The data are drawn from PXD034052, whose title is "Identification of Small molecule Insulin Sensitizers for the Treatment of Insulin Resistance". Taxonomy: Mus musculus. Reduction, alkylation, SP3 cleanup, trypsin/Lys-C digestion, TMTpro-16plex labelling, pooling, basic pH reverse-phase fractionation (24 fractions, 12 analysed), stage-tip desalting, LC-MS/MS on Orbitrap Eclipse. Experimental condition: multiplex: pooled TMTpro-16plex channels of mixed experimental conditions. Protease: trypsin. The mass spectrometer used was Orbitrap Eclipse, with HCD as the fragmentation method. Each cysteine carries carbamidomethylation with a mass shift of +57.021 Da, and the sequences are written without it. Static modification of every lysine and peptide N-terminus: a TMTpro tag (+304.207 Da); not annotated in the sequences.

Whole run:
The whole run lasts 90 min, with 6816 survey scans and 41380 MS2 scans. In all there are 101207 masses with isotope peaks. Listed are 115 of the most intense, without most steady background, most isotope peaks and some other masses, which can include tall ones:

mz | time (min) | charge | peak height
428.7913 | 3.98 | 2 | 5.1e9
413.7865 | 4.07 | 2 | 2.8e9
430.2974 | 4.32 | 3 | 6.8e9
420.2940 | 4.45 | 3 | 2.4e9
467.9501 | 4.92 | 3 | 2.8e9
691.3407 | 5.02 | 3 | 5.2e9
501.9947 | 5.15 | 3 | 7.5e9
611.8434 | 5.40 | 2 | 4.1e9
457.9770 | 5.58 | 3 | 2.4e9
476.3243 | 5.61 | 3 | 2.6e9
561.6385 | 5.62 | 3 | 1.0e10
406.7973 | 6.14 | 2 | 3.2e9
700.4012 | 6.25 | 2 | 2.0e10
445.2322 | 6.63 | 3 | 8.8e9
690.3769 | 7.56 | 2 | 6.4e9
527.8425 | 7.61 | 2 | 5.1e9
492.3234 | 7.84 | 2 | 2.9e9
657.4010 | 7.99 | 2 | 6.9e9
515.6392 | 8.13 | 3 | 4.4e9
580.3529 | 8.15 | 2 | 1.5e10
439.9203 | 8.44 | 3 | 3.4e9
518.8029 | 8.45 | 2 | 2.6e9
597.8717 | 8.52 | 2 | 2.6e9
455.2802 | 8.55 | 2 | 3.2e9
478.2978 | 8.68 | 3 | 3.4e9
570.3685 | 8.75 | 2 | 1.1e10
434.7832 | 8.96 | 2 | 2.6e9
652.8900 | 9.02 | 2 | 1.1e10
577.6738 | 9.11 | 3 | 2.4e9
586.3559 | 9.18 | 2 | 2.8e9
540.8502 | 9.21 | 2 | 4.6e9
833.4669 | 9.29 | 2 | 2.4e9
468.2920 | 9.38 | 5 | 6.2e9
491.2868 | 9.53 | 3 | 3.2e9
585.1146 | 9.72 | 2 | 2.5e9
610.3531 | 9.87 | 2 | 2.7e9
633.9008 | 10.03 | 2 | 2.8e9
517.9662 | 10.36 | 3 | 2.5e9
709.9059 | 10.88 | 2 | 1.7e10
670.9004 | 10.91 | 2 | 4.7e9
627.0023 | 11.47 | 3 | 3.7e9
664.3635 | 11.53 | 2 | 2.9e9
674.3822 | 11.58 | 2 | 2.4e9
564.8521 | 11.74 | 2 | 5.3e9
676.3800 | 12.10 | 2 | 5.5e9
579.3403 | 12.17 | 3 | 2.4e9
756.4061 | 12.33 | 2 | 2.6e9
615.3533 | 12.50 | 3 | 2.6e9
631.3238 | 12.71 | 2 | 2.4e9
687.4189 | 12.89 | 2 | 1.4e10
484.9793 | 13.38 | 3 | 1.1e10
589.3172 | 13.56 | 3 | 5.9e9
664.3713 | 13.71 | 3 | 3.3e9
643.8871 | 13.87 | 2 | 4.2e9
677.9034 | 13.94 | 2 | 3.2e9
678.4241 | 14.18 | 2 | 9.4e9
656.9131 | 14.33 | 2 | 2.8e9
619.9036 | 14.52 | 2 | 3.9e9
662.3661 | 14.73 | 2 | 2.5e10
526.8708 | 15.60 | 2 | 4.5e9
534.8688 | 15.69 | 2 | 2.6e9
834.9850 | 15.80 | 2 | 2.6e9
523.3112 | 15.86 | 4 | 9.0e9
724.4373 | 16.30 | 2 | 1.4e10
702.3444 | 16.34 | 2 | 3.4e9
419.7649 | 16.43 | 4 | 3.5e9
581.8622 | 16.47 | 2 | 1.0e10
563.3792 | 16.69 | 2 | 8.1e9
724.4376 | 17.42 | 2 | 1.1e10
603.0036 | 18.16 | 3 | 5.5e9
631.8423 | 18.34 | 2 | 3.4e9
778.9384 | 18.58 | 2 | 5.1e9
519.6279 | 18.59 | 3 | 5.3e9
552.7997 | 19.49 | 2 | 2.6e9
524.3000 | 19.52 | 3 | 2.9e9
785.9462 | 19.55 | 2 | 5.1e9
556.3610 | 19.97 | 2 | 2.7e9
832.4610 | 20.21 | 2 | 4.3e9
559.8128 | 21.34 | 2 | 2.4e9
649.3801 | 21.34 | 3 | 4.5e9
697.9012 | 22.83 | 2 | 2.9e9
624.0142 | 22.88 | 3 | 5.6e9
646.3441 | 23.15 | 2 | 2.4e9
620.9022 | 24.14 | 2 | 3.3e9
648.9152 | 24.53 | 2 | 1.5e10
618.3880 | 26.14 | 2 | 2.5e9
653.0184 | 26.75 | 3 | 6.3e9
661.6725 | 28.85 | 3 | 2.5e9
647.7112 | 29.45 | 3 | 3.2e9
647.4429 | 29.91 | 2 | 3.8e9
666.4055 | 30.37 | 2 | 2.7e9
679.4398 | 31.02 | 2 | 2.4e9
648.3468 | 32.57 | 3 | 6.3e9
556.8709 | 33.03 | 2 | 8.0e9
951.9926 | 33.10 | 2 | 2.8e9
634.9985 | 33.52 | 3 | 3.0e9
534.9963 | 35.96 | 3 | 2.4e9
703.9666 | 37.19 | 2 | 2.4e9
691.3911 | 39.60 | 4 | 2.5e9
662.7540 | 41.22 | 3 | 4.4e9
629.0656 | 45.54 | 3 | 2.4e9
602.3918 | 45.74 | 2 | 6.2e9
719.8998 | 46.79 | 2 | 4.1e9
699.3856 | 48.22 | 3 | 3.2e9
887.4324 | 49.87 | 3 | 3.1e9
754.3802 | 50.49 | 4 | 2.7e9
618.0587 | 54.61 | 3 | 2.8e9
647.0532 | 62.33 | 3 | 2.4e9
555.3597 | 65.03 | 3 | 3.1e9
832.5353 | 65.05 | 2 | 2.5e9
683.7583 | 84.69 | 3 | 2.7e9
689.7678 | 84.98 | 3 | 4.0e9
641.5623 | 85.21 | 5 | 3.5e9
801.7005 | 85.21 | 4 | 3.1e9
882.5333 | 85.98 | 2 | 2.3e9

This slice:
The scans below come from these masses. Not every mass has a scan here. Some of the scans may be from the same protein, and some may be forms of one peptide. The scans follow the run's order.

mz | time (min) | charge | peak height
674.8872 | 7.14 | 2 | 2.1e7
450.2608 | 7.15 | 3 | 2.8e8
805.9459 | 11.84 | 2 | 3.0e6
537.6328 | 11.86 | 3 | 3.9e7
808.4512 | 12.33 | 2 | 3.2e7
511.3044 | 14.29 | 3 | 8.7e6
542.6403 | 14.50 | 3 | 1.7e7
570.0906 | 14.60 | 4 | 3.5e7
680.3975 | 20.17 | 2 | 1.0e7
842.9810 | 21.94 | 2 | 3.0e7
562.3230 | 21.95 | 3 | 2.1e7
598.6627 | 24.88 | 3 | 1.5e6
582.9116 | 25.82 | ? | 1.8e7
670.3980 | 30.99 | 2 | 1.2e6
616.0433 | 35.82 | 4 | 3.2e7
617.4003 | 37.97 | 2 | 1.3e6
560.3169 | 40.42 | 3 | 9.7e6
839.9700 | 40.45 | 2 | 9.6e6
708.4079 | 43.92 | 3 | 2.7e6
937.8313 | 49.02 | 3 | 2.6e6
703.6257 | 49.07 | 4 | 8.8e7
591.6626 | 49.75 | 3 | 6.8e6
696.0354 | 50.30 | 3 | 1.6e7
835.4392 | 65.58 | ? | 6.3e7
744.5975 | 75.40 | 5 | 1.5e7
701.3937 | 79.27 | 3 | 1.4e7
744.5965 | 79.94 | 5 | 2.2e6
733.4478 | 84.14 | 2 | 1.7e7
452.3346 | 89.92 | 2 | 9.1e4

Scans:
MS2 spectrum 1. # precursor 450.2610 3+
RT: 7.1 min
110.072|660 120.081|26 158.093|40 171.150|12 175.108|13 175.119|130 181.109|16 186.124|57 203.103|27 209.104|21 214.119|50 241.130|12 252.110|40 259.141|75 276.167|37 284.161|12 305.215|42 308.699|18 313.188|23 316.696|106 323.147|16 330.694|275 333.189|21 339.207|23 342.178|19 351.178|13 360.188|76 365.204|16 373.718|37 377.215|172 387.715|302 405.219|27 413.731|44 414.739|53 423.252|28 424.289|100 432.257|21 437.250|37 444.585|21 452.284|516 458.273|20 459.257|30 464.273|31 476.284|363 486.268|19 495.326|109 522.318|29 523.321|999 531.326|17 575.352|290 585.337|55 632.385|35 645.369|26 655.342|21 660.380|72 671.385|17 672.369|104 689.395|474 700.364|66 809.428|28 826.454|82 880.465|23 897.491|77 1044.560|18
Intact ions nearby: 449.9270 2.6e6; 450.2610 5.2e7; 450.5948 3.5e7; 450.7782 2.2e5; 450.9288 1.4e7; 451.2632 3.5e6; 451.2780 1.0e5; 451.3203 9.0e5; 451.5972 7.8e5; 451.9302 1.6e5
Matched peaks: 175.119 is y1, 276.167 is y2, 377.215 is y3, 476.284 is y4, 575.352 is y5, 689.395 is y6, 826.454 is y7, 413.731 is y7²⁺, 897.491 is y8, 452.284 is b1, 523.321 is b2, 660.380 is b3, 330.694 is b3²⁺, 387.715 is b4²⁺, 437.250 is b5²⁺, 158.093 is y1-NH3, 259.141 is y2-NH3, 360.188 is y3-NH3, 458.273 is y4-H2O, 459.257 is y4-NH3, 671.385 is y6-H2O, 672.369 is y6-NH3, 809.428 is y7-NH3, 405.219 is y7-NH3²⁺, 880.465 is y8-NH3, 424.289 is a1, 495.326 is a2, 632.385 is a3, 444.585 is precursor-NH3³⁺, 175.108 is int. TT-CO, 181.109 is int. AH-CO, 186.124 is int. NV-CO, 203.103 is int. TT, 209.104 is int. AH, 214.119 is int. NV, 252.110 is int. HN, 313.188 is int. NVV, 323.147 is int. AHN, 351.178 is int. HNV, 110.072 is imm(H), 120.081 is imm(F), 305.215 is tag ion
Call: FAHNVVTTR (confident)

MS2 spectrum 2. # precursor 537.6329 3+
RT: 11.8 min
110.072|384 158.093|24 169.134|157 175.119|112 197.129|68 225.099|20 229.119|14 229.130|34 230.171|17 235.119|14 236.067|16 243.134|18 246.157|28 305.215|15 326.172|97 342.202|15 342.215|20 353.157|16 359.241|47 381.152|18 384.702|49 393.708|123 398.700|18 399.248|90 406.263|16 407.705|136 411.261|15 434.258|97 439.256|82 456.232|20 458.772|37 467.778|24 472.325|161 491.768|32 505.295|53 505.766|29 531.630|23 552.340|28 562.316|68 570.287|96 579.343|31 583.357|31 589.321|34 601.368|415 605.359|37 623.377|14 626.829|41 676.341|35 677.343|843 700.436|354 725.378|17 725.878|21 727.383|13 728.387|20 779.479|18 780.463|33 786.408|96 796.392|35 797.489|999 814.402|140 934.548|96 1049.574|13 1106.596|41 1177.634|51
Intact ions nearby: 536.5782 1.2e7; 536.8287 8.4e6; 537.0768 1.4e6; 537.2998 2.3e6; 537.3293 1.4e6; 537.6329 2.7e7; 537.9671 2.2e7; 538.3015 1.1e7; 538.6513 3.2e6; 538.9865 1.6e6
Matched peaks: 175.119 is y1, 246.157 is y2, 359.241 is y3, 472.325 is y4, 601.368 is y5, 700.436 is y6, 797.489 is y7, 399.248 is y7²⁺, 934.548 is y8, 467.778 is y8²⁺, 1049.574 is y9, 1106.596 is y10, 1177.634 is y11, 589.321 is y11²⁺, 434.258 is b1, 505.295 is b2, 562.316 is b3, 677.343 is b4, 814.402 is b5, 407.705 is b5²⁺, 456.232 is b6²⁺, 505.766 is b7²⁺, 570.287 is b8²⁺, 626.829 is b9²⁺, 158.093 is y1-NH3, 229.130 is y2-NH3, 342.215 is y3-NH3, 583.357 is y5-H2O, 779.479 is y7-H2O, 780.463 is y7-NH3, 458.772 is y8-H2O²⁺, 796.392 is b5-H2O, 398.700 is b5-H2O²⁺, 406.263 is a1, 786.408 is a5, 531.630 is precursor-H2O³⁺, 169.134 is int. PV-CO, 197.129 is int. PV, 229.119 is int. VE, 235.119 is int. HP, 243.134 is int. EL, 326.172 is int. PVE, 342.202 is int. VEL, 381.152 is int. AGDH, 439.256 is int. PVEL, 552.340 is int. PVELL, 623.377 is int. PVELLA, 110.072 is imm(H), 305.215 is tag ion
Call: EAGDHPVELLAR (confident)

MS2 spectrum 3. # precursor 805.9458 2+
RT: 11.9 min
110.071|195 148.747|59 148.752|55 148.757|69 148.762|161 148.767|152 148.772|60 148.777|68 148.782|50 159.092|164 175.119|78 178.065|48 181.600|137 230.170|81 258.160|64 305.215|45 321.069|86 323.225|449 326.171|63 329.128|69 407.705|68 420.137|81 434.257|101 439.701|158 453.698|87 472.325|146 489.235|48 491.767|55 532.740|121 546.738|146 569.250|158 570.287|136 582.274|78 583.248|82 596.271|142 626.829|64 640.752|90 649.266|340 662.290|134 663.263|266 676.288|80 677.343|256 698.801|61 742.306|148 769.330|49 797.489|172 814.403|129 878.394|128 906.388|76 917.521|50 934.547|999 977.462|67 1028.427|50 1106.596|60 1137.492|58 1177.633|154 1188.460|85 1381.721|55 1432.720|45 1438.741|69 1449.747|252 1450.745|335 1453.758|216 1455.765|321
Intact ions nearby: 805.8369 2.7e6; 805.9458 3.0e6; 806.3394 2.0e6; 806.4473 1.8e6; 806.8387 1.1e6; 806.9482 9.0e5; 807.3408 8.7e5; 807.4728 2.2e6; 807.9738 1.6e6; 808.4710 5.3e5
Same neutral mass as scan 2, in a different charge state and at about the same time. Recurring here: scan 2's b8²⁺, b9²⁺, y1, y4, y7, y8, y10 and y11.
Matched peaks: 175.119 is y1, 472.325 is y4, 797.489 is y7, 934.547 is y8, 1106.596 is y10, 1177.633 is y11, 434.257 is b1, 677.343 is b4, 814.403 is b5, 570.287 is b8²⁺, 626.829 is b9²⁺, 917.521 is y8-NH3, 326.171 is int. PVE, 110.071 is imm(H), 305.215 is tag ion
Call: EAGDHPVELLAR (confident)

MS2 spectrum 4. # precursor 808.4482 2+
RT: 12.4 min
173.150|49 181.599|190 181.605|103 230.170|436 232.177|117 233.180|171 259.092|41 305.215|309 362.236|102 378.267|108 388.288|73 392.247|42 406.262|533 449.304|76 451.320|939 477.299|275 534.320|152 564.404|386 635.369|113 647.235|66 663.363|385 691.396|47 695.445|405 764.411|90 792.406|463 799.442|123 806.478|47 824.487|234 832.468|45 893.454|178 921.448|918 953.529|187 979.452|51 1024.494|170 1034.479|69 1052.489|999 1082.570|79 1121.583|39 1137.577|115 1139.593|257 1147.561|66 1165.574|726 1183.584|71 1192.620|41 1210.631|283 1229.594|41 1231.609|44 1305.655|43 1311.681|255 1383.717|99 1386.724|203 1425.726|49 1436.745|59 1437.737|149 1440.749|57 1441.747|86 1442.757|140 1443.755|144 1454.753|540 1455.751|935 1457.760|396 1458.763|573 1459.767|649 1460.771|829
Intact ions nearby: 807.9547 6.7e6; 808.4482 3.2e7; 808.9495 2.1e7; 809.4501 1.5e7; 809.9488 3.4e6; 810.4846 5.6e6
Matched peaks: 451.320 is y1, 564.404 is y2, 695.445 is y3, 824.487 is y4, 953.529 is y5, 1082.570 is y6, 1139.593 is y7, 1210.631 is y8, 406.262 is b1, 477.299 is b2, 534.320 is b3, 663.363 is b4, 792.406 is b5, 921.448 is b6, 1052.489 is b7, 1165.574 is b8, 806.478 is y4-H2O, 1121.583 is y7-H2O, 1192.620 is y8-H2O, 1034.479 is b7-H2O, 1147.561 is b8-H2O, 378.267 is a1, 449.304 is a2, 635.369 is a4, 764.411 is a5, 893.454 is a6, 1024.494 is a7, 1137.577 is a8, 799.442 is precursor-H2O²⁺, 259.092 is int. EE, 305.215 is tag ion
Call: TAGEEEMIK (confident)

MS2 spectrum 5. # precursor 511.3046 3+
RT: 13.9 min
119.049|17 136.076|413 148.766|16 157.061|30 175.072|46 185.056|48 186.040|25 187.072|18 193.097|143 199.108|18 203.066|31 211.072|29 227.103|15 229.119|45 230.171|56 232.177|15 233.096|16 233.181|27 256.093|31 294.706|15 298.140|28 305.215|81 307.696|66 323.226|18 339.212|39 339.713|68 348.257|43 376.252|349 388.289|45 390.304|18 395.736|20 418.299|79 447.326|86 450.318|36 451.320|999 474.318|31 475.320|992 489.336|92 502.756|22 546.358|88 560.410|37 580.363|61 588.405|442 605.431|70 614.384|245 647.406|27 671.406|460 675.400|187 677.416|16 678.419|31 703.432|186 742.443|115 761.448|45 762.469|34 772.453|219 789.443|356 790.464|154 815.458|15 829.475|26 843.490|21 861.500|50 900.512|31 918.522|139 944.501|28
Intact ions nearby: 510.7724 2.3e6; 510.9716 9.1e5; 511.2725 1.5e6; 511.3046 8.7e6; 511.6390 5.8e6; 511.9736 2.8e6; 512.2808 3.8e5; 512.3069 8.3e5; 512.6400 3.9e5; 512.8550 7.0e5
Matched peaks: 451.320 is y1, 614.384 is y2, 307.696 is y2²⁺, 671.406 is y3, 742.443 is y4, 829.475 is y5, 944.501 is y6, 376.252 is b1, 475.320 is b2, 588.405 is b3, 703.432 is b4, 790.464 is b5, 861.500 is b6, 918.522 is b7, 772.453 is b5-H2O, 843.490 is b6-H2O, 900.512 is b7-H2O, 348.257 is a1, 447.326 is a2, 560.410 is a3, 762.469 is a5, 175.072 is int. N(deam)S-CO, 185.056 is int. N(deam)S-H2O, 203.066 is int. N(deam)S, 229.119 is int. IN(deam), 136.076 is imm(Y), 305.215 is tag ion
Call: AVIN(deam)SAGYK (confident)

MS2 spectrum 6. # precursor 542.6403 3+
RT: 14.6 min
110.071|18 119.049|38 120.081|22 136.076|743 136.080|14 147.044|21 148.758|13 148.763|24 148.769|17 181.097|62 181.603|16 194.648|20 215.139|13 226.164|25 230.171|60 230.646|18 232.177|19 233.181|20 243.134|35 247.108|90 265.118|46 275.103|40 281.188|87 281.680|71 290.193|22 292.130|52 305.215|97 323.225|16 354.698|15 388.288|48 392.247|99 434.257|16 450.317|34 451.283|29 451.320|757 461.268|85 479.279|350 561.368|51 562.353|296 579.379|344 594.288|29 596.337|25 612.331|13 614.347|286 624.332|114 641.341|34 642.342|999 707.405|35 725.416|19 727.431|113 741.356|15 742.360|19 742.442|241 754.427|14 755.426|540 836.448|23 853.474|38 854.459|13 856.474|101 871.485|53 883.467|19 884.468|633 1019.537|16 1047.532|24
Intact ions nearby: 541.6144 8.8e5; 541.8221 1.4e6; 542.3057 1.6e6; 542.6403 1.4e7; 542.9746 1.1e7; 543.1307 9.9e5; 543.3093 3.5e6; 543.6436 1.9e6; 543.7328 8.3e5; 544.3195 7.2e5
Matched peaks: 451.320 is y1, 226.164 is y1²⁺, 579.379 is y2, 290.193 is y2²⁺, 742.442 is y3, 871.485 is y4, 392.247 is b1, 479.279 is b2, 642.342 is b3, 755.426 is b4, 884.468 is b5, 1047.532 is b6, 561.368 is y2-H2O, 562.353 is y2-NH3, 281.680 is y2-NH3²⁺, 725.416 is y3-NH3, 853.474 is y4-H2O, 854.459 is y4-NH3, 461.268 is b2-H2O, 624.332 is b3-H2O, 451.283 is a2, 614.347 is a3, 727.431 is a4, 856.474 is a5, 1019.537 is a6, 215.139 is int. LE-CO, 243.134 is int. LE, 292.130 is int. YQ, 136.076 is imm(Y), 305.215 is tag ion
Call: SSYLEYQK (confident)

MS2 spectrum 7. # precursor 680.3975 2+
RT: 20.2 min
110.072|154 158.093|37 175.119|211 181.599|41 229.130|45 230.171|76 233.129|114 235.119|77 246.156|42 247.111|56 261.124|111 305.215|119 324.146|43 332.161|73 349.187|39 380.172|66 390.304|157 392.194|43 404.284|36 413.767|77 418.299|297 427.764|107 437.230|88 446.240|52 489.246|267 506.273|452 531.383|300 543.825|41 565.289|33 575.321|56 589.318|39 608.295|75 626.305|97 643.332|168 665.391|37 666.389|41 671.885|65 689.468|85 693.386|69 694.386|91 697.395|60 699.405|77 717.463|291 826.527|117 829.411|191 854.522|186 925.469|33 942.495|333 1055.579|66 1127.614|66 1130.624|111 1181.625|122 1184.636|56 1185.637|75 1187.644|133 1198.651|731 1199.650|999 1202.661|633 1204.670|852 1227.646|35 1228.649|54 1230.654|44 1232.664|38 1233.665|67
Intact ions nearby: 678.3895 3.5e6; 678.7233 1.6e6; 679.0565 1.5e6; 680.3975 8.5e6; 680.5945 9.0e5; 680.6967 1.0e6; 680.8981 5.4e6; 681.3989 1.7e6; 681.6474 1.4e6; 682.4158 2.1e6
Matched peaks: 175.119 is y1, 246.156 is y2, 506.273 is y4, 643.332 is y5, 829.411 is y6, 942.495 is y7, 418.299 is b1, 531.383 is b2, 717.463 is b3, 854.522 is b4, 427.764 is b4²⁺, 158.093 is y1-NH3, 229.130 is y2-NH3, 392.194 is y3-NH3, 489.246 is y4-NH3, 626.305 is y5-NH3, 925.469 is y7-NH3, 390.304 is a1, 689.468 is a3, 826.527 is a4, 671.885 is precursor-NH3²⁺, 332.161 is int. PYA, 437.230 is int. LWH, 110.072 is imm(H), 305.215 is tag ion
Call: ILWHPYAR (confident)

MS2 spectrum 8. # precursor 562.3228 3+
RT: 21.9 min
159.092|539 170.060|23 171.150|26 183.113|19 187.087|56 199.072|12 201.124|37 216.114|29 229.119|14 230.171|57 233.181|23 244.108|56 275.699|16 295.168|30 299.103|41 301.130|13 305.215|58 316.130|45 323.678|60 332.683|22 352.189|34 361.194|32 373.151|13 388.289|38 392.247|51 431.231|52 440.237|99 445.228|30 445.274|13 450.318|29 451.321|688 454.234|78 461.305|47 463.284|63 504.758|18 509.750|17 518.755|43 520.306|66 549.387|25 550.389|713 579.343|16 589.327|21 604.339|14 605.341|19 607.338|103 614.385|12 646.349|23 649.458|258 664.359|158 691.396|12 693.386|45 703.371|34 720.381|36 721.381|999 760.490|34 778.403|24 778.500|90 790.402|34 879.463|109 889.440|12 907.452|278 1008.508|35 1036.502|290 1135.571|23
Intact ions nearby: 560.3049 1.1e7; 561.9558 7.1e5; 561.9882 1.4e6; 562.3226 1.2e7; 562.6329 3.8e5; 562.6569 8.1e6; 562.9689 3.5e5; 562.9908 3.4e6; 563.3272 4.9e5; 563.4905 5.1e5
Matched peaks: 451.321 is y1, 550.389 is y2, 275.699 is y2²⁺, 649.458 is y3, 778.500 is y4, 392.247 is b1, 463.284 is b2, 520.306 is b3, 607.338 is b4, 664.359 is b5, 721.381 is b6, 1036.502 is b8, 1135.571 is b9, 760.490 is y4-H2O, 445.274 is b2-H2O, 589.327 is b4-H2O, 646.349 is b5-H2O, 703.371 is b6-H2O, 579.343 is a4, 693.386 is a6, 1008.508 is a8, 201.124 is int. EV-CO, 216.114 is int. GW-CO, 229.119 is int. EV, 244.108 is int. GW, 301.130 is int. GGW, 316.130 is int. WE, 373.151 is int. GWE, 159.092 is imm(W), 305.215 is tag ion
Call: SAGSGGWEVVK (confident)

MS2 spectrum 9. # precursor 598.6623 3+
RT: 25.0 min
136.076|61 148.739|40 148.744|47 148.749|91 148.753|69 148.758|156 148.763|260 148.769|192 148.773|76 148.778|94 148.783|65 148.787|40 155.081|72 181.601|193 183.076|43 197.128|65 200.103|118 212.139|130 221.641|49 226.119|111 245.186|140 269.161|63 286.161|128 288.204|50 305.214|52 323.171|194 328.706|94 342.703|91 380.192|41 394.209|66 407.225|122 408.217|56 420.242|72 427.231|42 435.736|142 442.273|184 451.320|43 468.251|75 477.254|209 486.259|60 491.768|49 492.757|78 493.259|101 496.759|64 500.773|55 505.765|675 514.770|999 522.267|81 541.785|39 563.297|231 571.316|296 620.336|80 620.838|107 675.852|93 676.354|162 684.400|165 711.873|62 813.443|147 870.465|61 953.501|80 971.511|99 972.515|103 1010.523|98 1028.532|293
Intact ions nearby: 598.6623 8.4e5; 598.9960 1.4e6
Matched peaks: 245.186 is y2, 442.273 is b1, 221.641 is b1²⁺, 571.316 is b2, 286.161 is b2²⁺, 684.400 is b3, 342.703 is b3²⁺, 813.443 is b4, 407.225 is b4²⁺, 870.465 is b5, 435.736 is b5²⁺, 971.511 is b6, 486.259 is b6²⁺, 1028.532 is b7, 514.770 is b7²⁺, 563.297 is b8²⁺, 675.852 is b10²⁺, 953.501 is b6-H2O, 477.254 is b6-H2O²⁺, 1010.523 is b7-H2O, 505.765 is b7-H2O²⁺, 155.081 is int. GP, 200.103 is int. QA, 226.119 is int. PQ, 323.171 is int. PPQ, 380.192 is int. GPPQ, 394.209 is int. PPQA, 522.267 is int. PPQAQ, 305.214 is tag ion, 972.515 is b6 iso1
Call: HEIEGTGPPQAQLL (confident)

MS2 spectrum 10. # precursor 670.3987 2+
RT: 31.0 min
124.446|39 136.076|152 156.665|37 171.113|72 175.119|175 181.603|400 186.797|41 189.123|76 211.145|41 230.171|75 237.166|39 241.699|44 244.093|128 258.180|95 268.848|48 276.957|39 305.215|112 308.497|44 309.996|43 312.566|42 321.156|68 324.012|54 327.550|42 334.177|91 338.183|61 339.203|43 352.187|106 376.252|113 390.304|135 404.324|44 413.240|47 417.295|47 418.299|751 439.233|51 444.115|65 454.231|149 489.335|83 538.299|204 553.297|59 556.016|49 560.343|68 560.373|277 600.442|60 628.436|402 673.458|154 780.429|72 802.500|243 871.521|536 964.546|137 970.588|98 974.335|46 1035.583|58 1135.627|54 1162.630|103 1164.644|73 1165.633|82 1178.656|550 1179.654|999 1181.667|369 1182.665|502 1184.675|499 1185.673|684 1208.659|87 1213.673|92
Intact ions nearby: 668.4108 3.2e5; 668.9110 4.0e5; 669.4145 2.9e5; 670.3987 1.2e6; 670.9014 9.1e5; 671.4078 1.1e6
Matched peaks: 175.119 is y1, 338.183 is y2, 439.233 is y3, 538.299 is y4, 334.177 is y5²⁺, 780.429 is y6, 964.546 is y8, 376.252 is b1, 489.335 is b2, 560.373 is b3, 673.458 is b4, 802.500 is b5, 321.156 is y2-NH3, 136.076 is imm(Y), 305.215 is tag ion
Call: ALALEVTYR (confident)

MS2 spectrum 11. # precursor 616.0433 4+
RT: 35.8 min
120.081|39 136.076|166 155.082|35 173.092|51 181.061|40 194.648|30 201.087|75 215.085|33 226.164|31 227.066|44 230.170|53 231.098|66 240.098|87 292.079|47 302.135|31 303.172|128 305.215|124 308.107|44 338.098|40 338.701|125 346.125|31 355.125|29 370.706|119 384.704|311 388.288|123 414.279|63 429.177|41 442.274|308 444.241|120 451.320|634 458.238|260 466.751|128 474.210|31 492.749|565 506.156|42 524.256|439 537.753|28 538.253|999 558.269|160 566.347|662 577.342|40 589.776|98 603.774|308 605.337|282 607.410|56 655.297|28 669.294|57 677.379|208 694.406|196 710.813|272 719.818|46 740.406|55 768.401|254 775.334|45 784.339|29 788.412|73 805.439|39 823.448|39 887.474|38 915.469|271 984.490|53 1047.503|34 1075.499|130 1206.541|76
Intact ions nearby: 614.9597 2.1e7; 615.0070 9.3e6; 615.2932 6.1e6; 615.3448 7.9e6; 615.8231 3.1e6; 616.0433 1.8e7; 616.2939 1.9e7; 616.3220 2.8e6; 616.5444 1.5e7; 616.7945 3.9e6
Matched peaks: 451.320 is y1, 226.164 is y1²⁺, 566.347 is y2, 694.406 is y3, 823.448 is y4, 442.274 is b1, 605.337 is b2, 303.172 is b2²⁺, 768.401 is b3, 384.704 is b3²⁺, 915.469 is b4, 458.238 is b4²⁺, 1075.499 is b5, 538.253 is b5²⁺, 1206.541 is b6, 603.774 is b6²⁺, 669.294 is b7²⁺, 719.818 is b8²⁺, 784.339 is b9²⁺, 677.379 is y3-NH3, 338.701 is y3-H2O²⁺, 805.439 is y4-H2O, 710.813 is b8-H2O²⁺, 775.334 is b9-H2O²⁺, 414.279 is a1, 577.342 is a2, 740.406 is a3, 887.474 is a4, 1047.503 is a5, 173.092 is int. EA-CO, 201.087 is int. EA, 231.098 is int. TE, 292.079 is int. CM, 302.135 is int. TEA, 308.107 is int. FC, 120.081 is imm(F), 136.076 is imm(Y), 305.215 is tag ion
Call: HYYFCMMTEAEQDK (confident)

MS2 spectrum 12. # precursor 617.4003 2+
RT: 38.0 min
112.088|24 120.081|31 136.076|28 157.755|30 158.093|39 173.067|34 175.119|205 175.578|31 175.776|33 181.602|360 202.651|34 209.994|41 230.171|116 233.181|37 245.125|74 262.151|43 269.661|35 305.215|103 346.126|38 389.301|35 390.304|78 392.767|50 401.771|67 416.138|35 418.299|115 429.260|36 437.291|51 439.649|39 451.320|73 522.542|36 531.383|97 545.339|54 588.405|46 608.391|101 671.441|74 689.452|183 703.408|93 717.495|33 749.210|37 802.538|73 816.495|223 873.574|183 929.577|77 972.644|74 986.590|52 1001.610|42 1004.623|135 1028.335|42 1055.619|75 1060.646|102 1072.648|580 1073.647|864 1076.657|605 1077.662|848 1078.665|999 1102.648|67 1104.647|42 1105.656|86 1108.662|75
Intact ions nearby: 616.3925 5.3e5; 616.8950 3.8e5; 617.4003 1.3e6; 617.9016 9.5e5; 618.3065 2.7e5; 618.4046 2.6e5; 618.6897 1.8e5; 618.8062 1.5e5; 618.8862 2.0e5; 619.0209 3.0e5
Matched peaks: 175.119 is y1, 262.151 is y2, 545.339 is y5, 703.408 is y7, 816.495 is y8, 418.299 is b1, 531.383 is b2, 588.405 is b3, 689.452 is b4, 802.538 is b5, 873.574 is b6, 972.644 is b7, 158.093 is y1-NH3, 245.125 is y2-NH3, 671.441 is b4-H2O, 390.304 is a1, 608.391 is precursor-H2O²⁺, 112.088 is imm(R-NH3), 305.215 is tag ion
Call: LLGTLAVSR (fairly confident)

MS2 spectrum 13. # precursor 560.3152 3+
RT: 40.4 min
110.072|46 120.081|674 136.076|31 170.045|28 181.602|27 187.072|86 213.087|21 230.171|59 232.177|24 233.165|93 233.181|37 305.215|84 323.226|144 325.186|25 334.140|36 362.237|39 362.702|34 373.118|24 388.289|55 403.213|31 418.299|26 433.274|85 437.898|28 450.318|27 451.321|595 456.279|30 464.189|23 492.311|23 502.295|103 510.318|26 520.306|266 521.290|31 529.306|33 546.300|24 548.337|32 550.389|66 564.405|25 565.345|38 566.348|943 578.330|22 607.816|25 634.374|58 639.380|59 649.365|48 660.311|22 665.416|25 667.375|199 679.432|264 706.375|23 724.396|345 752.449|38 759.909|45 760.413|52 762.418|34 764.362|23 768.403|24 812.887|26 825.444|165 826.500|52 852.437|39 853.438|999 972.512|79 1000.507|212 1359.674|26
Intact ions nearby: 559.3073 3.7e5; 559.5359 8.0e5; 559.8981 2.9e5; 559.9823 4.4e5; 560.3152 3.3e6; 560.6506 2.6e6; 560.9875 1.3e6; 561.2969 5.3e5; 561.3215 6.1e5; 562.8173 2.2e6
Matched peaks: 451.321 is y1, 566.348 is y2, 679.432 is y3, 826.500 is y4, 362.237 is b1, 433.274 is b2, 520.306 is b3, 667.375 is b4, 724.396 is b5, 853.438 is b6, 1000.507 is b7, 548.337 is y2-H2O, 502.295 is b3-H2O, 649.365 is b4-H2O, 492.311 is a3, 639.380 is a4, 825.444 is a6, 972.512 is a7, 187.072 is int. GE, 334.140 is int. FGE, 120.081 is imm(F), 305.215 is tag ion
Call: GASFGEFIDK (confident)

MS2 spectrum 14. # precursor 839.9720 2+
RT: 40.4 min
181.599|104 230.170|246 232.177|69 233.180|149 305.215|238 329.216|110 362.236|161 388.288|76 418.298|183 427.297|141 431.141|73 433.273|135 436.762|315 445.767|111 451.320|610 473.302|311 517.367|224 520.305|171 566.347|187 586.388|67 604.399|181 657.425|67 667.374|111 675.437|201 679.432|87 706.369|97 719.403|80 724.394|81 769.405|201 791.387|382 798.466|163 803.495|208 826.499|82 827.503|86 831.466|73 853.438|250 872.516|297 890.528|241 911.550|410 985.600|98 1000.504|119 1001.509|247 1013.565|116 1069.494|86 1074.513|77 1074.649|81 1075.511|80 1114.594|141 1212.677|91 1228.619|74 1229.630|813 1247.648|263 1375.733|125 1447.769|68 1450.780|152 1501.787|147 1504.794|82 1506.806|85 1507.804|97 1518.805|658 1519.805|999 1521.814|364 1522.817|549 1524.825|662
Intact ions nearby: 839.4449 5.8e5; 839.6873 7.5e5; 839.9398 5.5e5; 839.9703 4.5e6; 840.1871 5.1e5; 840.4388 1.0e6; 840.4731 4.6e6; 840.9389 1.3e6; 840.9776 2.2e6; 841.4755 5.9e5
The same neutral mass as scan 13, at another charge and at about the same time. Recurring here: scan 13's b4, b5, b6, b7, y1, y2, y3 and y4.
Matched peaks: 451.320 is y1, 566.347 is y2, 679.432 is y3, 826.499 is y4, 362.236 is b1, 433.273 is b2, 520.305 is b3, 667.374 is b4, 724.394 is b5, 853.438 is b6, 1000.504 is b7, 1228.619 is b9, 1229.630 is y8-NH3, 305.215 is tag ion, 827.503 is y4 iso1
Call: GASFGEFIDK (confident)

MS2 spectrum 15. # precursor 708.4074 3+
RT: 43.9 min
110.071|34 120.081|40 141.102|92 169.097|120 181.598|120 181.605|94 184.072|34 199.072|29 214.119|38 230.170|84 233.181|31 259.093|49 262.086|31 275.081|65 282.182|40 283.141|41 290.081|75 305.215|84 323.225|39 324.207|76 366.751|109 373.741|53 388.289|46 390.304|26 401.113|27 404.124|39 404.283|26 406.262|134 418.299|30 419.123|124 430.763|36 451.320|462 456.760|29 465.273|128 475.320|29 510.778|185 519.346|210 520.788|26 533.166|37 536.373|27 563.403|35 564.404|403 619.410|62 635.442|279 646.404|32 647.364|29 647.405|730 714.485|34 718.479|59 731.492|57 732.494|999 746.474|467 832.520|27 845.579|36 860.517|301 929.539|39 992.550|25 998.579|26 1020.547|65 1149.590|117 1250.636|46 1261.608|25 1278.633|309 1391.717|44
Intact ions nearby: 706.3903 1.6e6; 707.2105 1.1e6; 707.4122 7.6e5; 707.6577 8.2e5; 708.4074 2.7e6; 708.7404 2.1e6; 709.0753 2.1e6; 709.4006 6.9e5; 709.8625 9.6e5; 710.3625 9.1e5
Matched peaks: 451.320 is y1, 564.404 is y2, 635.442 is y3, 732.494 is y4, 366.751 is y4²⁺, 845.579 is y5, 406.262 is b1, 519.346 is b2, 647.405 is b3, 746.474 is b4, 860.517 is b5, 1020.547 is b6, 1149.590 is b7, 1278.633 is b8, 1391.717 is b9, 714.485 is y4-H2O, 1261.608 is b8-NH3, 619.410 is a3, 718.479 is a4, 832.520 is a5, 992.550 is a6, 1250.636 is a8, 141.102 is int. PA-CO, 169.097 is int. PA, 214.119 is int. VN, 259.093 is int. EE, 262.086 is int. CE-CO, 275.081 is int. NC, 282.182 is int. IPA, 290.081 is int. CE, 401.113 is int. CEE-H2O, 404.124 is int. NCE, 419.123 is int. CEE, 533.166 is int. NCEE, 305.215 is tag ion
Call: TLQVNCEEIPALK (confident)

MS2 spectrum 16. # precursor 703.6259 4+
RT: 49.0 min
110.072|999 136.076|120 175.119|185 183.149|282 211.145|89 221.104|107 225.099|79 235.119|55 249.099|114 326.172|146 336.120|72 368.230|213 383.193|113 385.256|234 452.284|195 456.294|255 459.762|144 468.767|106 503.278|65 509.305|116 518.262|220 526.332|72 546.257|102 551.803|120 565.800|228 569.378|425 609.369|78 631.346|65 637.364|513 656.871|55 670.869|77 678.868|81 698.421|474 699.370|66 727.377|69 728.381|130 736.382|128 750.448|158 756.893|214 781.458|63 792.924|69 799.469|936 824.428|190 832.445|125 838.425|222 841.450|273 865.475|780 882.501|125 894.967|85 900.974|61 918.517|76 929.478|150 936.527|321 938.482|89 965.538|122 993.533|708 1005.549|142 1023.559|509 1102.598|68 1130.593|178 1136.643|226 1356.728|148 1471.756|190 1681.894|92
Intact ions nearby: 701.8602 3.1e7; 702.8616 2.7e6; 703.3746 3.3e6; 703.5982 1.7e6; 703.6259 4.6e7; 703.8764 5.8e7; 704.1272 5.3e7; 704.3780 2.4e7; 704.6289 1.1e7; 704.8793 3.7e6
Matched peaks: 175.119 is y1, 385.256 is y3, 456.294 is y4, 569.378 is y5, 698.421 is y6, 799.469 is y7, 936.527 is y8, 468.767 is y8²⁺, 1023.559 is y9, 1136.643 is y10, 1356.728 is y12, 678.868 is y12²⁺, 1471.756 is y13, 736.382 is y13²⁺, 792.924 is y14²⁺, 1681.894 is y15, 841.450 is y15²⁺, 452.284 is b1, 509.305 is b2, 637.364 is b3, 750.448 is b4, 865.475 is b5, 993.533 is b6, 1130.593 is b7, 565.800 is b7²⁺, 670.869 is b9²⁺, 728.381 is b10²⁺, 756.893 is b11²⁺, 838.425 is b12²⁺, 894.967 is b13²⁺, 938.482 is b14²⁺, 368.230 is y3-NH3, 781.458 is y7-H2O, 918.517 is y8-H2O, 459.762 is y8-H2O²⁺, 1005.549 is y9-H2O, 503.278 is y9-H2O²⁺, 727.377 is y13-H2O²⁺, 832.445 is y15-H2O²⁺, 900.974 is y16-H2O²⁺, 929.478 is b14-H2O²⁺, 609.369 is a3, 965.538 is a6, 1102.598 is a7, 699.370 is precursor-NH3⁴⁺, 183.149 is int. PI-CO, 211.145 is int. PI, 225.099 is int. SH, 235.119 is int. HP, 326.172 is int. PID, 336.120 is int. DGY, 383.193 is int. PIDG, 546.257 is int. PIDGY, 110.072 is imm(H), 136.076 is imm(Y)
Call: FGQLDQHPIDGYLSHTELAPLR (confident)

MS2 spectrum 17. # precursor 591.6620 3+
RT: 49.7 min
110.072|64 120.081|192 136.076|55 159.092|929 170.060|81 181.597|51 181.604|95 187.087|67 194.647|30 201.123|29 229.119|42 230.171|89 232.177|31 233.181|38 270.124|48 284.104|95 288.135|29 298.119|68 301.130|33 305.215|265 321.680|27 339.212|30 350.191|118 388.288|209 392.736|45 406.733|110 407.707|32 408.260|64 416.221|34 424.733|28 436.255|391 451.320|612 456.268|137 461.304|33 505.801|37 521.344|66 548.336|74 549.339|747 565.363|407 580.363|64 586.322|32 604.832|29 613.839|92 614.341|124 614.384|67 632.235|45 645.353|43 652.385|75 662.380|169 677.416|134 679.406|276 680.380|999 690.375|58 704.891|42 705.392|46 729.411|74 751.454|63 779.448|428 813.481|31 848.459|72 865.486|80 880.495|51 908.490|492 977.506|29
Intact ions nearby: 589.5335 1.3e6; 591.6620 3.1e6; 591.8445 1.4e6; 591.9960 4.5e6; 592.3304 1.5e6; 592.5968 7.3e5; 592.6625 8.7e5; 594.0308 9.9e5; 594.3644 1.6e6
Matched peaks: 451.320 is y1, 565.363 is y2, 679.406 is y3, 865.486 is y4, 436.255 is b1, 549.339 is b2, 680.380 is b3, 779.448 is b4, 908.490 is b5, 548.336 is y2-NH3, 848.459 is y4-NH3, 424.733 is y4-NH3²⁺, 977.506 is y5-NH3, 408.260 is a1, 521.344 is a2, 652.385 is a3, 751.454 is a4, 880.495 is a5, 201.123 is int. VE-CO, 229.119 is int. VE, 301.130 is int. WN, 159.092 is imm(W), 305.215 is tag ion
Call: MLMVEWNNK (confident)

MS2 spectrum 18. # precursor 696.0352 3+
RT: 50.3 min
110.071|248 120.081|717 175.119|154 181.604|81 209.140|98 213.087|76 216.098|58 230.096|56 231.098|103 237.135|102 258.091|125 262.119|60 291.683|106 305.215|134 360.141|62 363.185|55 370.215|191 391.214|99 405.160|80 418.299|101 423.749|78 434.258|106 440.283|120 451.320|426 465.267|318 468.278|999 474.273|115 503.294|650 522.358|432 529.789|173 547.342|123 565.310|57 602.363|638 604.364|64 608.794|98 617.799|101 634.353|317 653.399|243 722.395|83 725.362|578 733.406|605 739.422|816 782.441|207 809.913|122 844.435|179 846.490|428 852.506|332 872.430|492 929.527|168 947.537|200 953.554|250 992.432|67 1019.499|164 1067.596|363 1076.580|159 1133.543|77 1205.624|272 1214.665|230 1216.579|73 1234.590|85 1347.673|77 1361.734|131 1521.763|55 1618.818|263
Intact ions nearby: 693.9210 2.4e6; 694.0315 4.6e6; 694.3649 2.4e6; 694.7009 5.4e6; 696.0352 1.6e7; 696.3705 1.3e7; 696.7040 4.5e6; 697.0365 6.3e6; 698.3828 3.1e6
Matched peaks: 175.119 is y1, 503.294 is y5, 602.363 is y6, 739.422 is y7, 370.215 is y7²⁺, 852.506 is y8, 953.554 is y9, 1067.596 is y10, 1214.665 is y11, 1361.734 is y12, 1521.763 is y13, 1618.818 is y14, 809.913 is y14²⁺, 468.278 is b1, 725.362 is b3, 872.430 is b4, 1019.499 is b5, 1133.543 is b6, 1234.590 is b7, 1347.673 is b8, 722.395 is y7-NH3, 1216.579 is b7-H2O, 440.283 is a1, 844.435 is a4, 209.140 is int. HV-CO, 216.098 is int. NT, 230.096 is int. PC-CO, 237.135 is int. HV, 258.091 is int. PC, 262.119 is int. FN, 405.160 is int. PCF, 110.071 is imm(H), 120.081 is imm(F), 305.215 is tag ion
Call: YPCFFNTLHVGGTIR (confident)
Probable co-eluting peptide: LEGELTEEVEMAK (3+), giving 451.320 is y1, 522.358 is y2, 547.342 is b2, 604.364 is b3, 653.399 is y3, 733.406 is b4, 782.441 is y4, 846.490 is b5, 947.537 is b6, 1076.580 is b7, 1205.624 is b8

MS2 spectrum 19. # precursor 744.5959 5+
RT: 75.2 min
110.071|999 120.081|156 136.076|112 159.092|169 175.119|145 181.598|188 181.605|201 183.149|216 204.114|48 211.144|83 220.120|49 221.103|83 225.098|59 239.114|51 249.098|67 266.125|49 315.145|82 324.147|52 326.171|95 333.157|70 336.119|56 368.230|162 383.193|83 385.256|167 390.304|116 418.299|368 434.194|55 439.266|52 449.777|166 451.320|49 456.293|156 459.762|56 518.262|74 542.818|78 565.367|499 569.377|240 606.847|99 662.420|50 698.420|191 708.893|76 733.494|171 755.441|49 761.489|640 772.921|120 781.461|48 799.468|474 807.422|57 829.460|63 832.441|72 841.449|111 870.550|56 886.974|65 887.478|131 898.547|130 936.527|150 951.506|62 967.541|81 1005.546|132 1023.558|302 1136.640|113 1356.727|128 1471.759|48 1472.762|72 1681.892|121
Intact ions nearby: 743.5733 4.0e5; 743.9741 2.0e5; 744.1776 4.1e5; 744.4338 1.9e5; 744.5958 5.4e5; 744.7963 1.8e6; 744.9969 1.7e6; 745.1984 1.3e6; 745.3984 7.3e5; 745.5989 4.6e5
Relative to scan 16, the neutral mass is about 907.47 Da heavier. The peaks in common include that scan's y7, y8, y9, y10, y12, y13, y15 and y15²⁺.
Matched peaks: 175.119 is y1, 385.256 is y3, 456.293 is y4, 569.377 is y5, 698.420 is y6, 799.468 is y7, 936.527 is y8, 1023.558 is y9, 1136.640 is y10, 1356.727 is y12, 1471.759 is y13, 1681.892 is y15, 841.449 is y15²⁺, 418.299 is b1, 565.367 is b2, 662.420 is b3, 761.489 is b4, 898.547 is b5, 449.777 is b5²⁺, 542.818 is b6²⁺, 606.847 is b7²⁺, 708.893 is b9²⁺, 772.921 is b10²⁺, 829.460 is b11²⁺, 886.974 is b12²⁺, 807.422 is b18³⁺, 368.230 is y3-NH3, 439.266 is y4-NH3, 781.461 is y7-H2O, 459.762 is y8-H2O²⁺, 1005.546 is y9-H2O, 832.441 is y15-H2O²⁺, 390.304 is a1, 733.494 is a4, 870.550 is a5, 183.149 is int. PI-CO, 211.144 is int. PI, 221.103 is int. HT-H2O, 225.098 is int. SH, 239.114 is int. HT, 266.125 is int. QH, 315.145 is int. WQ, 324.147 is int. HW, 326.171 is int. PID, 333.157 is int. QFG, 336.119 is int. DGY, 383.193 is int. PIDG, 110.071 is imm(H), 120.081 is imm(F), 136.076 is imm(Y), 159.092 is imm(W), 887.478 is b12²⁺ iso1, 1472.762 is y13 iso1
Call: IFPVHWQFGQLDQHPIDGYLSHTELAPLR (confident)

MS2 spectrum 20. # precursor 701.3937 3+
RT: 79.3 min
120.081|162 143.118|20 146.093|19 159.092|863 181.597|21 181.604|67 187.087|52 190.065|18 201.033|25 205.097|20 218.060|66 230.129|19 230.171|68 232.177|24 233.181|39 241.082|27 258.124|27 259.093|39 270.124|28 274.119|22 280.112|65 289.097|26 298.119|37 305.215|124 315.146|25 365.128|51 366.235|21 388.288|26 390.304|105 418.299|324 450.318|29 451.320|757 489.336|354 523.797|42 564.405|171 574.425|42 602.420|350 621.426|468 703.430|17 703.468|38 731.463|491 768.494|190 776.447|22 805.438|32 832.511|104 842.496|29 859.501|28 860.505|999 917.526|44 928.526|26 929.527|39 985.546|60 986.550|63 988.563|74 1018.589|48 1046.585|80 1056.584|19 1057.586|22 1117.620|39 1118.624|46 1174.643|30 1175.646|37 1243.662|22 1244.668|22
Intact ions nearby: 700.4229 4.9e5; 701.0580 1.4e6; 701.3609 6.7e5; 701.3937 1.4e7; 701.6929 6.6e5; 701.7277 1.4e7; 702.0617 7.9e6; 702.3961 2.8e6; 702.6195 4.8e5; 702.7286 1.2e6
Matched peaks: 451.320 is y1, 564.405 is y2, 621.426 is y3, 768.494 is y4, 928.526 is y5, 985.546 is y6, 1056.584 is y7, 418.299 is b1, 489.336 is b2, 602.420 is b3, 731.463 is b4, 860.505 is b5, 1046.585 is b6, 1117.620 is b7, 1174.643 is b8, 842.496 is b5-H2O, 390.304 is a1, 574.425 is a3, 703.468 is a4, 832.511 is a5, 1018.589 is a6, 190.065 is int. GC-CO, 205.097 is int. FG, 218.060 is int. GC, 230.129 is int. WA-CO, 241.082 is int. EE-H2O, 258.124 is int. WA, 259.093 is int. EE, 289.097 is int. AGC, 315.146 is int. WAG, 365.128 is int. GCF, 120.081 is imm(F), 159.092 is imm(W), 305.215 is tag ion, 986.550 is y6 iso1, 1057.586 is y7 iso1, 1118.624 is b7 iso1, 1175.646 is b8 iso1
Call: IALEEWAGCFGIK (confident)

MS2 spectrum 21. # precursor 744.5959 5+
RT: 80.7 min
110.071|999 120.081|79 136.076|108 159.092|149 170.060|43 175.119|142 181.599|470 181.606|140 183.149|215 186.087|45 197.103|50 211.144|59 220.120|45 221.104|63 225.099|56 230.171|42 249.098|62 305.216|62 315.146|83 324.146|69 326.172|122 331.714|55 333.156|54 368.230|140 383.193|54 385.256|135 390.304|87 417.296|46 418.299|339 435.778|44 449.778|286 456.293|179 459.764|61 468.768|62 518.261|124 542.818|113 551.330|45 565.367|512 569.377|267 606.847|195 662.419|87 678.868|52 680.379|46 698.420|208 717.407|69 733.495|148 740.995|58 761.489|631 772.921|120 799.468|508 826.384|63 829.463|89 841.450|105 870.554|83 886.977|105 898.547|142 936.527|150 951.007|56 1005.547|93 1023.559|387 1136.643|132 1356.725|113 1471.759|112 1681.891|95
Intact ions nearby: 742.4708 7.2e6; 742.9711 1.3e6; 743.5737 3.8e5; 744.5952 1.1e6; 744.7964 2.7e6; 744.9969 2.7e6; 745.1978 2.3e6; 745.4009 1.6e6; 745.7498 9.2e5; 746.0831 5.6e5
Same precursor as scan 19, but 5 min later. Recurring here: scan 19's y7, y8, y9, y10, y12, y13, y15 and y15²⁺.
Matched peaks: 175.119 is y1, 385.256 is y3, 456.293 is y4, 569.377 is y5, 698.420 is y6, 799.468 is y7, 936.527 is y8, 468.768 is y8²⁺, 1023.559 is y9, 1136.643 is y10, 1356.725 is y12, 678.868 is y12²⁺, 1471.759 is y13, 1681.891 is y15, 841.450 is y15²⁺, 418.299 is b1, 565.367 is b2, 662.419 is b3, 761.489 is b4, 898.547 is b5, 449.778 is b5²⁺, 542.818 is b6²⁺, 606.847 is b7²⁺, 680.379 is b8²⁺, 772.921 is b10²⁺, 829.463 is b11²⁺, 886.977 is b12²⁺, 951.007 is b13²⁺, 368.230 is y3-NH3, 459.764 is y8-H2O²⁺, 1005.547 is y9-H2O, 390.304 is a1, 733.495 is a4, 870.554 is a5, 740.995 is precursor-H2O⁵⁺, 183.149 is int. PI-CO, 186.087 is int. GQ, 197.103 is int. SH-CO, 211.144 is int. PI, 225.099 is int. SH, 315.146 is int. WQ, 324.146 is int. HW, 326.172 is int. PID, 333.156 is int. QFG, 383.193 is int. PIDG, 110.071 is imm(H), 120.081 is imm(F), 136.076 is imm(Y), 159.092 is imm(W), 305.216 is tag ion
Call: IFPVHWQFGQLDQHPIDGYLSHTELAPLR (confident)

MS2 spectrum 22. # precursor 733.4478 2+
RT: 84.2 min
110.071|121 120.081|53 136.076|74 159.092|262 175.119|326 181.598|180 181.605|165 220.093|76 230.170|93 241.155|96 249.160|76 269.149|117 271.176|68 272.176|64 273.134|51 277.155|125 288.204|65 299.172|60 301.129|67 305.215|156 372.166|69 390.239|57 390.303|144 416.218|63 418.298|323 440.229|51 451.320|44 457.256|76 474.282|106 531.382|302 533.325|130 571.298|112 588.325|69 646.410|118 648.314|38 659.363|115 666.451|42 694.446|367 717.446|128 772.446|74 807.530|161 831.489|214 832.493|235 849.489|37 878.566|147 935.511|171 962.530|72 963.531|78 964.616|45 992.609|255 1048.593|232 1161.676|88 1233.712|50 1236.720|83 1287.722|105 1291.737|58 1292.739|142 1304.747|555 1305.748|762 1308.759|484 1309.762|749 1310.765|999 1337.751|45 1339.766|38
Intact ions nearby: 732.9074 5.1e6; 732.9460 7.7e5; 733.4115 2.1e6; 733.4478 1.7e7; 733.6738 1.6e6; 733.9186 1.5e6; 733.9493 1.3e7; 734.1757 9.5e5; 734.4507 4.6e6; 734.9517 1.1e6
Matched peaks: 175.119 is y1, 288.204 is y2, 474.282 is y3, 588.325 is y4, 659.363 is y5, 772.446 is y6, 935.511 is y7, 1048.593 is y8, 418.298 is b1, 531.382 is b2, 694.446 is b3, 807.530 is b4, 878.566 is b5, 992.609 is b6, 271.176 is y2-NH3, 457.256 is y3-NH3, 571.298 is y4-NH3, 390.303 is a1, 666.451 is a3, 964.616 is a6, 299.172 is int. LAN, 372.166 is int. ANW, 390.239 is int. LYL, 136.076 is imm(Y), 159.092 is imm(W), 305.215 is tag ion
Call: LLYLANWIR (confident)

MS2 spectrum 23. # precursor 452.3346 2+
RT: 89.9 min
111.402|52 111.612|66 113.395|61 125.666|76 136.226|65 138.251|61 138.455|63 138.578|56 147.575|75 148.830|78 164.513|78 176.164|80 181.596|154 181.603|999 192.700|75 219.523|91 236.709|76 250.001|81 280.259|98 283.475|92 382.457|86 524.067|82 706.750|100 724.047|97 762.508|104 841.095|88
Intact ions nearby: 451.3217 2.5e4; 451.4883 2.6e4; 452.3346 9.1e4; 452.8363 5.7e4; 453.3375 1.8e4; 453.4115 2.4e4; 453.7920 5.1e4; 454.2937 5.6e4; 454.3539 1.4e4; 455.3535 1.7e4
Matched peaks: none
Call: no reliable match

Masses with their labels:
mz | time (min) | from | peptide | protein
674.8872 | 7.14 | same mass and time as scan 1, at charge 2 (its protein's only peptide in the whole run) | FAHNVVTTR | Itih3 (rests on one peptide)
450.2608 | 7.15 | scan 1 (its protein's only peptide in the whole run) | FAHNVVTTR | Itih3 (rests on one peptide)
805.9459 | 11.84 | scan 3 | EAGDHPVELLAR | Sparc
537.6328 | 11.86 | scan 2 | EAGDHPVELLAR | Sparc
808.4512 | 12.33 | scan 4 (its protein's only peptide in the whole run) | TAGEEEMIK | Frg1 (rests on one peptide)
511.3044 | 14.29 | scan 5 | AVIN(deam)SAGYK | Niban2
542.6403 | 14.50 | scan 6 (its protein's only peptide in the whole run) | SSYLEYQK | Smc2 (rests on one peptide)
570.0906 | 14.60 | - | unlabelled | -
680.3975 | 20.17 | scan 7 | ILWHPYAR | Niban2
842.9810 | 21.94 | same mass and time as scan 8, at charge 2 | SAGSGGWEVVK | Tmem214
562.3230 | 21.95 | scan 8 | SAGSGGWEVVK | Tmem214
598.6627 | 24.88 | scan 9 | HEIEGTGPPQAQLL | Niban2
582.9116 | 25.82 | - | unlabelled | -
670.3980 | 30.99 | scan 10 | ALALEVTYR | Atp5pb
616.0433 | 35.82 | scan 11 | HYYFCMMTEAEQDK | Niban2
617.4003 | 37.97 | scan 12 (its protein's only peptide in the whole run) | LLGTLAVSR | Ppm1m (rests on one peptide)
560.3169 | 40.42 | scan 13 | GASFGEFIDK | Atp5pb
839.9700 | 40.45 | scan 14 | GASFGEFIDK | Atp5pb
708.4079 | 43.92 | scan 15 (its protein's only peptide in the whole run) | TLQVNCEEIPALK | Kdm3a (rests on one peptide)
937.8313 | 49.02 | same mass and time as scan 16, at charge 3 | FGQLDQHPIDGYLSHTELAPLR | Sparc
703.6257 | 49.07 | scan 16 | FGQLDQHPIDGYLSHTELAPLR | Sparc
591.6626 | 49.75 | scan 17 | MLMVEWNNK | Bcat2
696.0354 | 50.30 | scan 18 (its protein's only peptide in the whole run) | YPCFFNTLHVGGTIR | Pop5 (rests on one peptide)
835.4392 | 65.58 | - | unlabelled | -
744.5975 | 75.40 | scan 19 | IFPVHWQFGQLDQHPIDGYLSHTELAPLR | Sparc
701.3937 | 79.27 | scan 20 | IALEEWAGCFGIK | Sparc
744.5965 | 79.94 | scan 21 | IFPVHWQFGQLDQHPIDGYLSHTELAPLR | Sparc
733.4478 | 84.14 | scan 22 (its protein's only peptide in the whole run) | LLYLANWIR | Kdelr3 (rests on one peptide)
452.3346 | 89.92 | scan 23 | unlabelled | -

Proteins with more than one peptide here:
- Scans 2, 3, 16, 19, 20 and 21: 4 peptides of SPARC (Sparc, P07214). These scans cover residues 206-217, 227-255 and 280-292 of its 302 residues.
- Scans 5, 7, 9 and 11: 4 peptides of Protein Niban 2 (Niban2, Q8R1F1). These scans cover residues 46-59, 115-123 and 161-182 of its 749 residues.
- Scans 10, 13 and 14: 2 peptides of ATP synthase peripheral stalk subunit b, mitochondrial (Atp5pb, Q9CQQ7). These scans cover residues 117-126 and 175-183 of its 256 residues.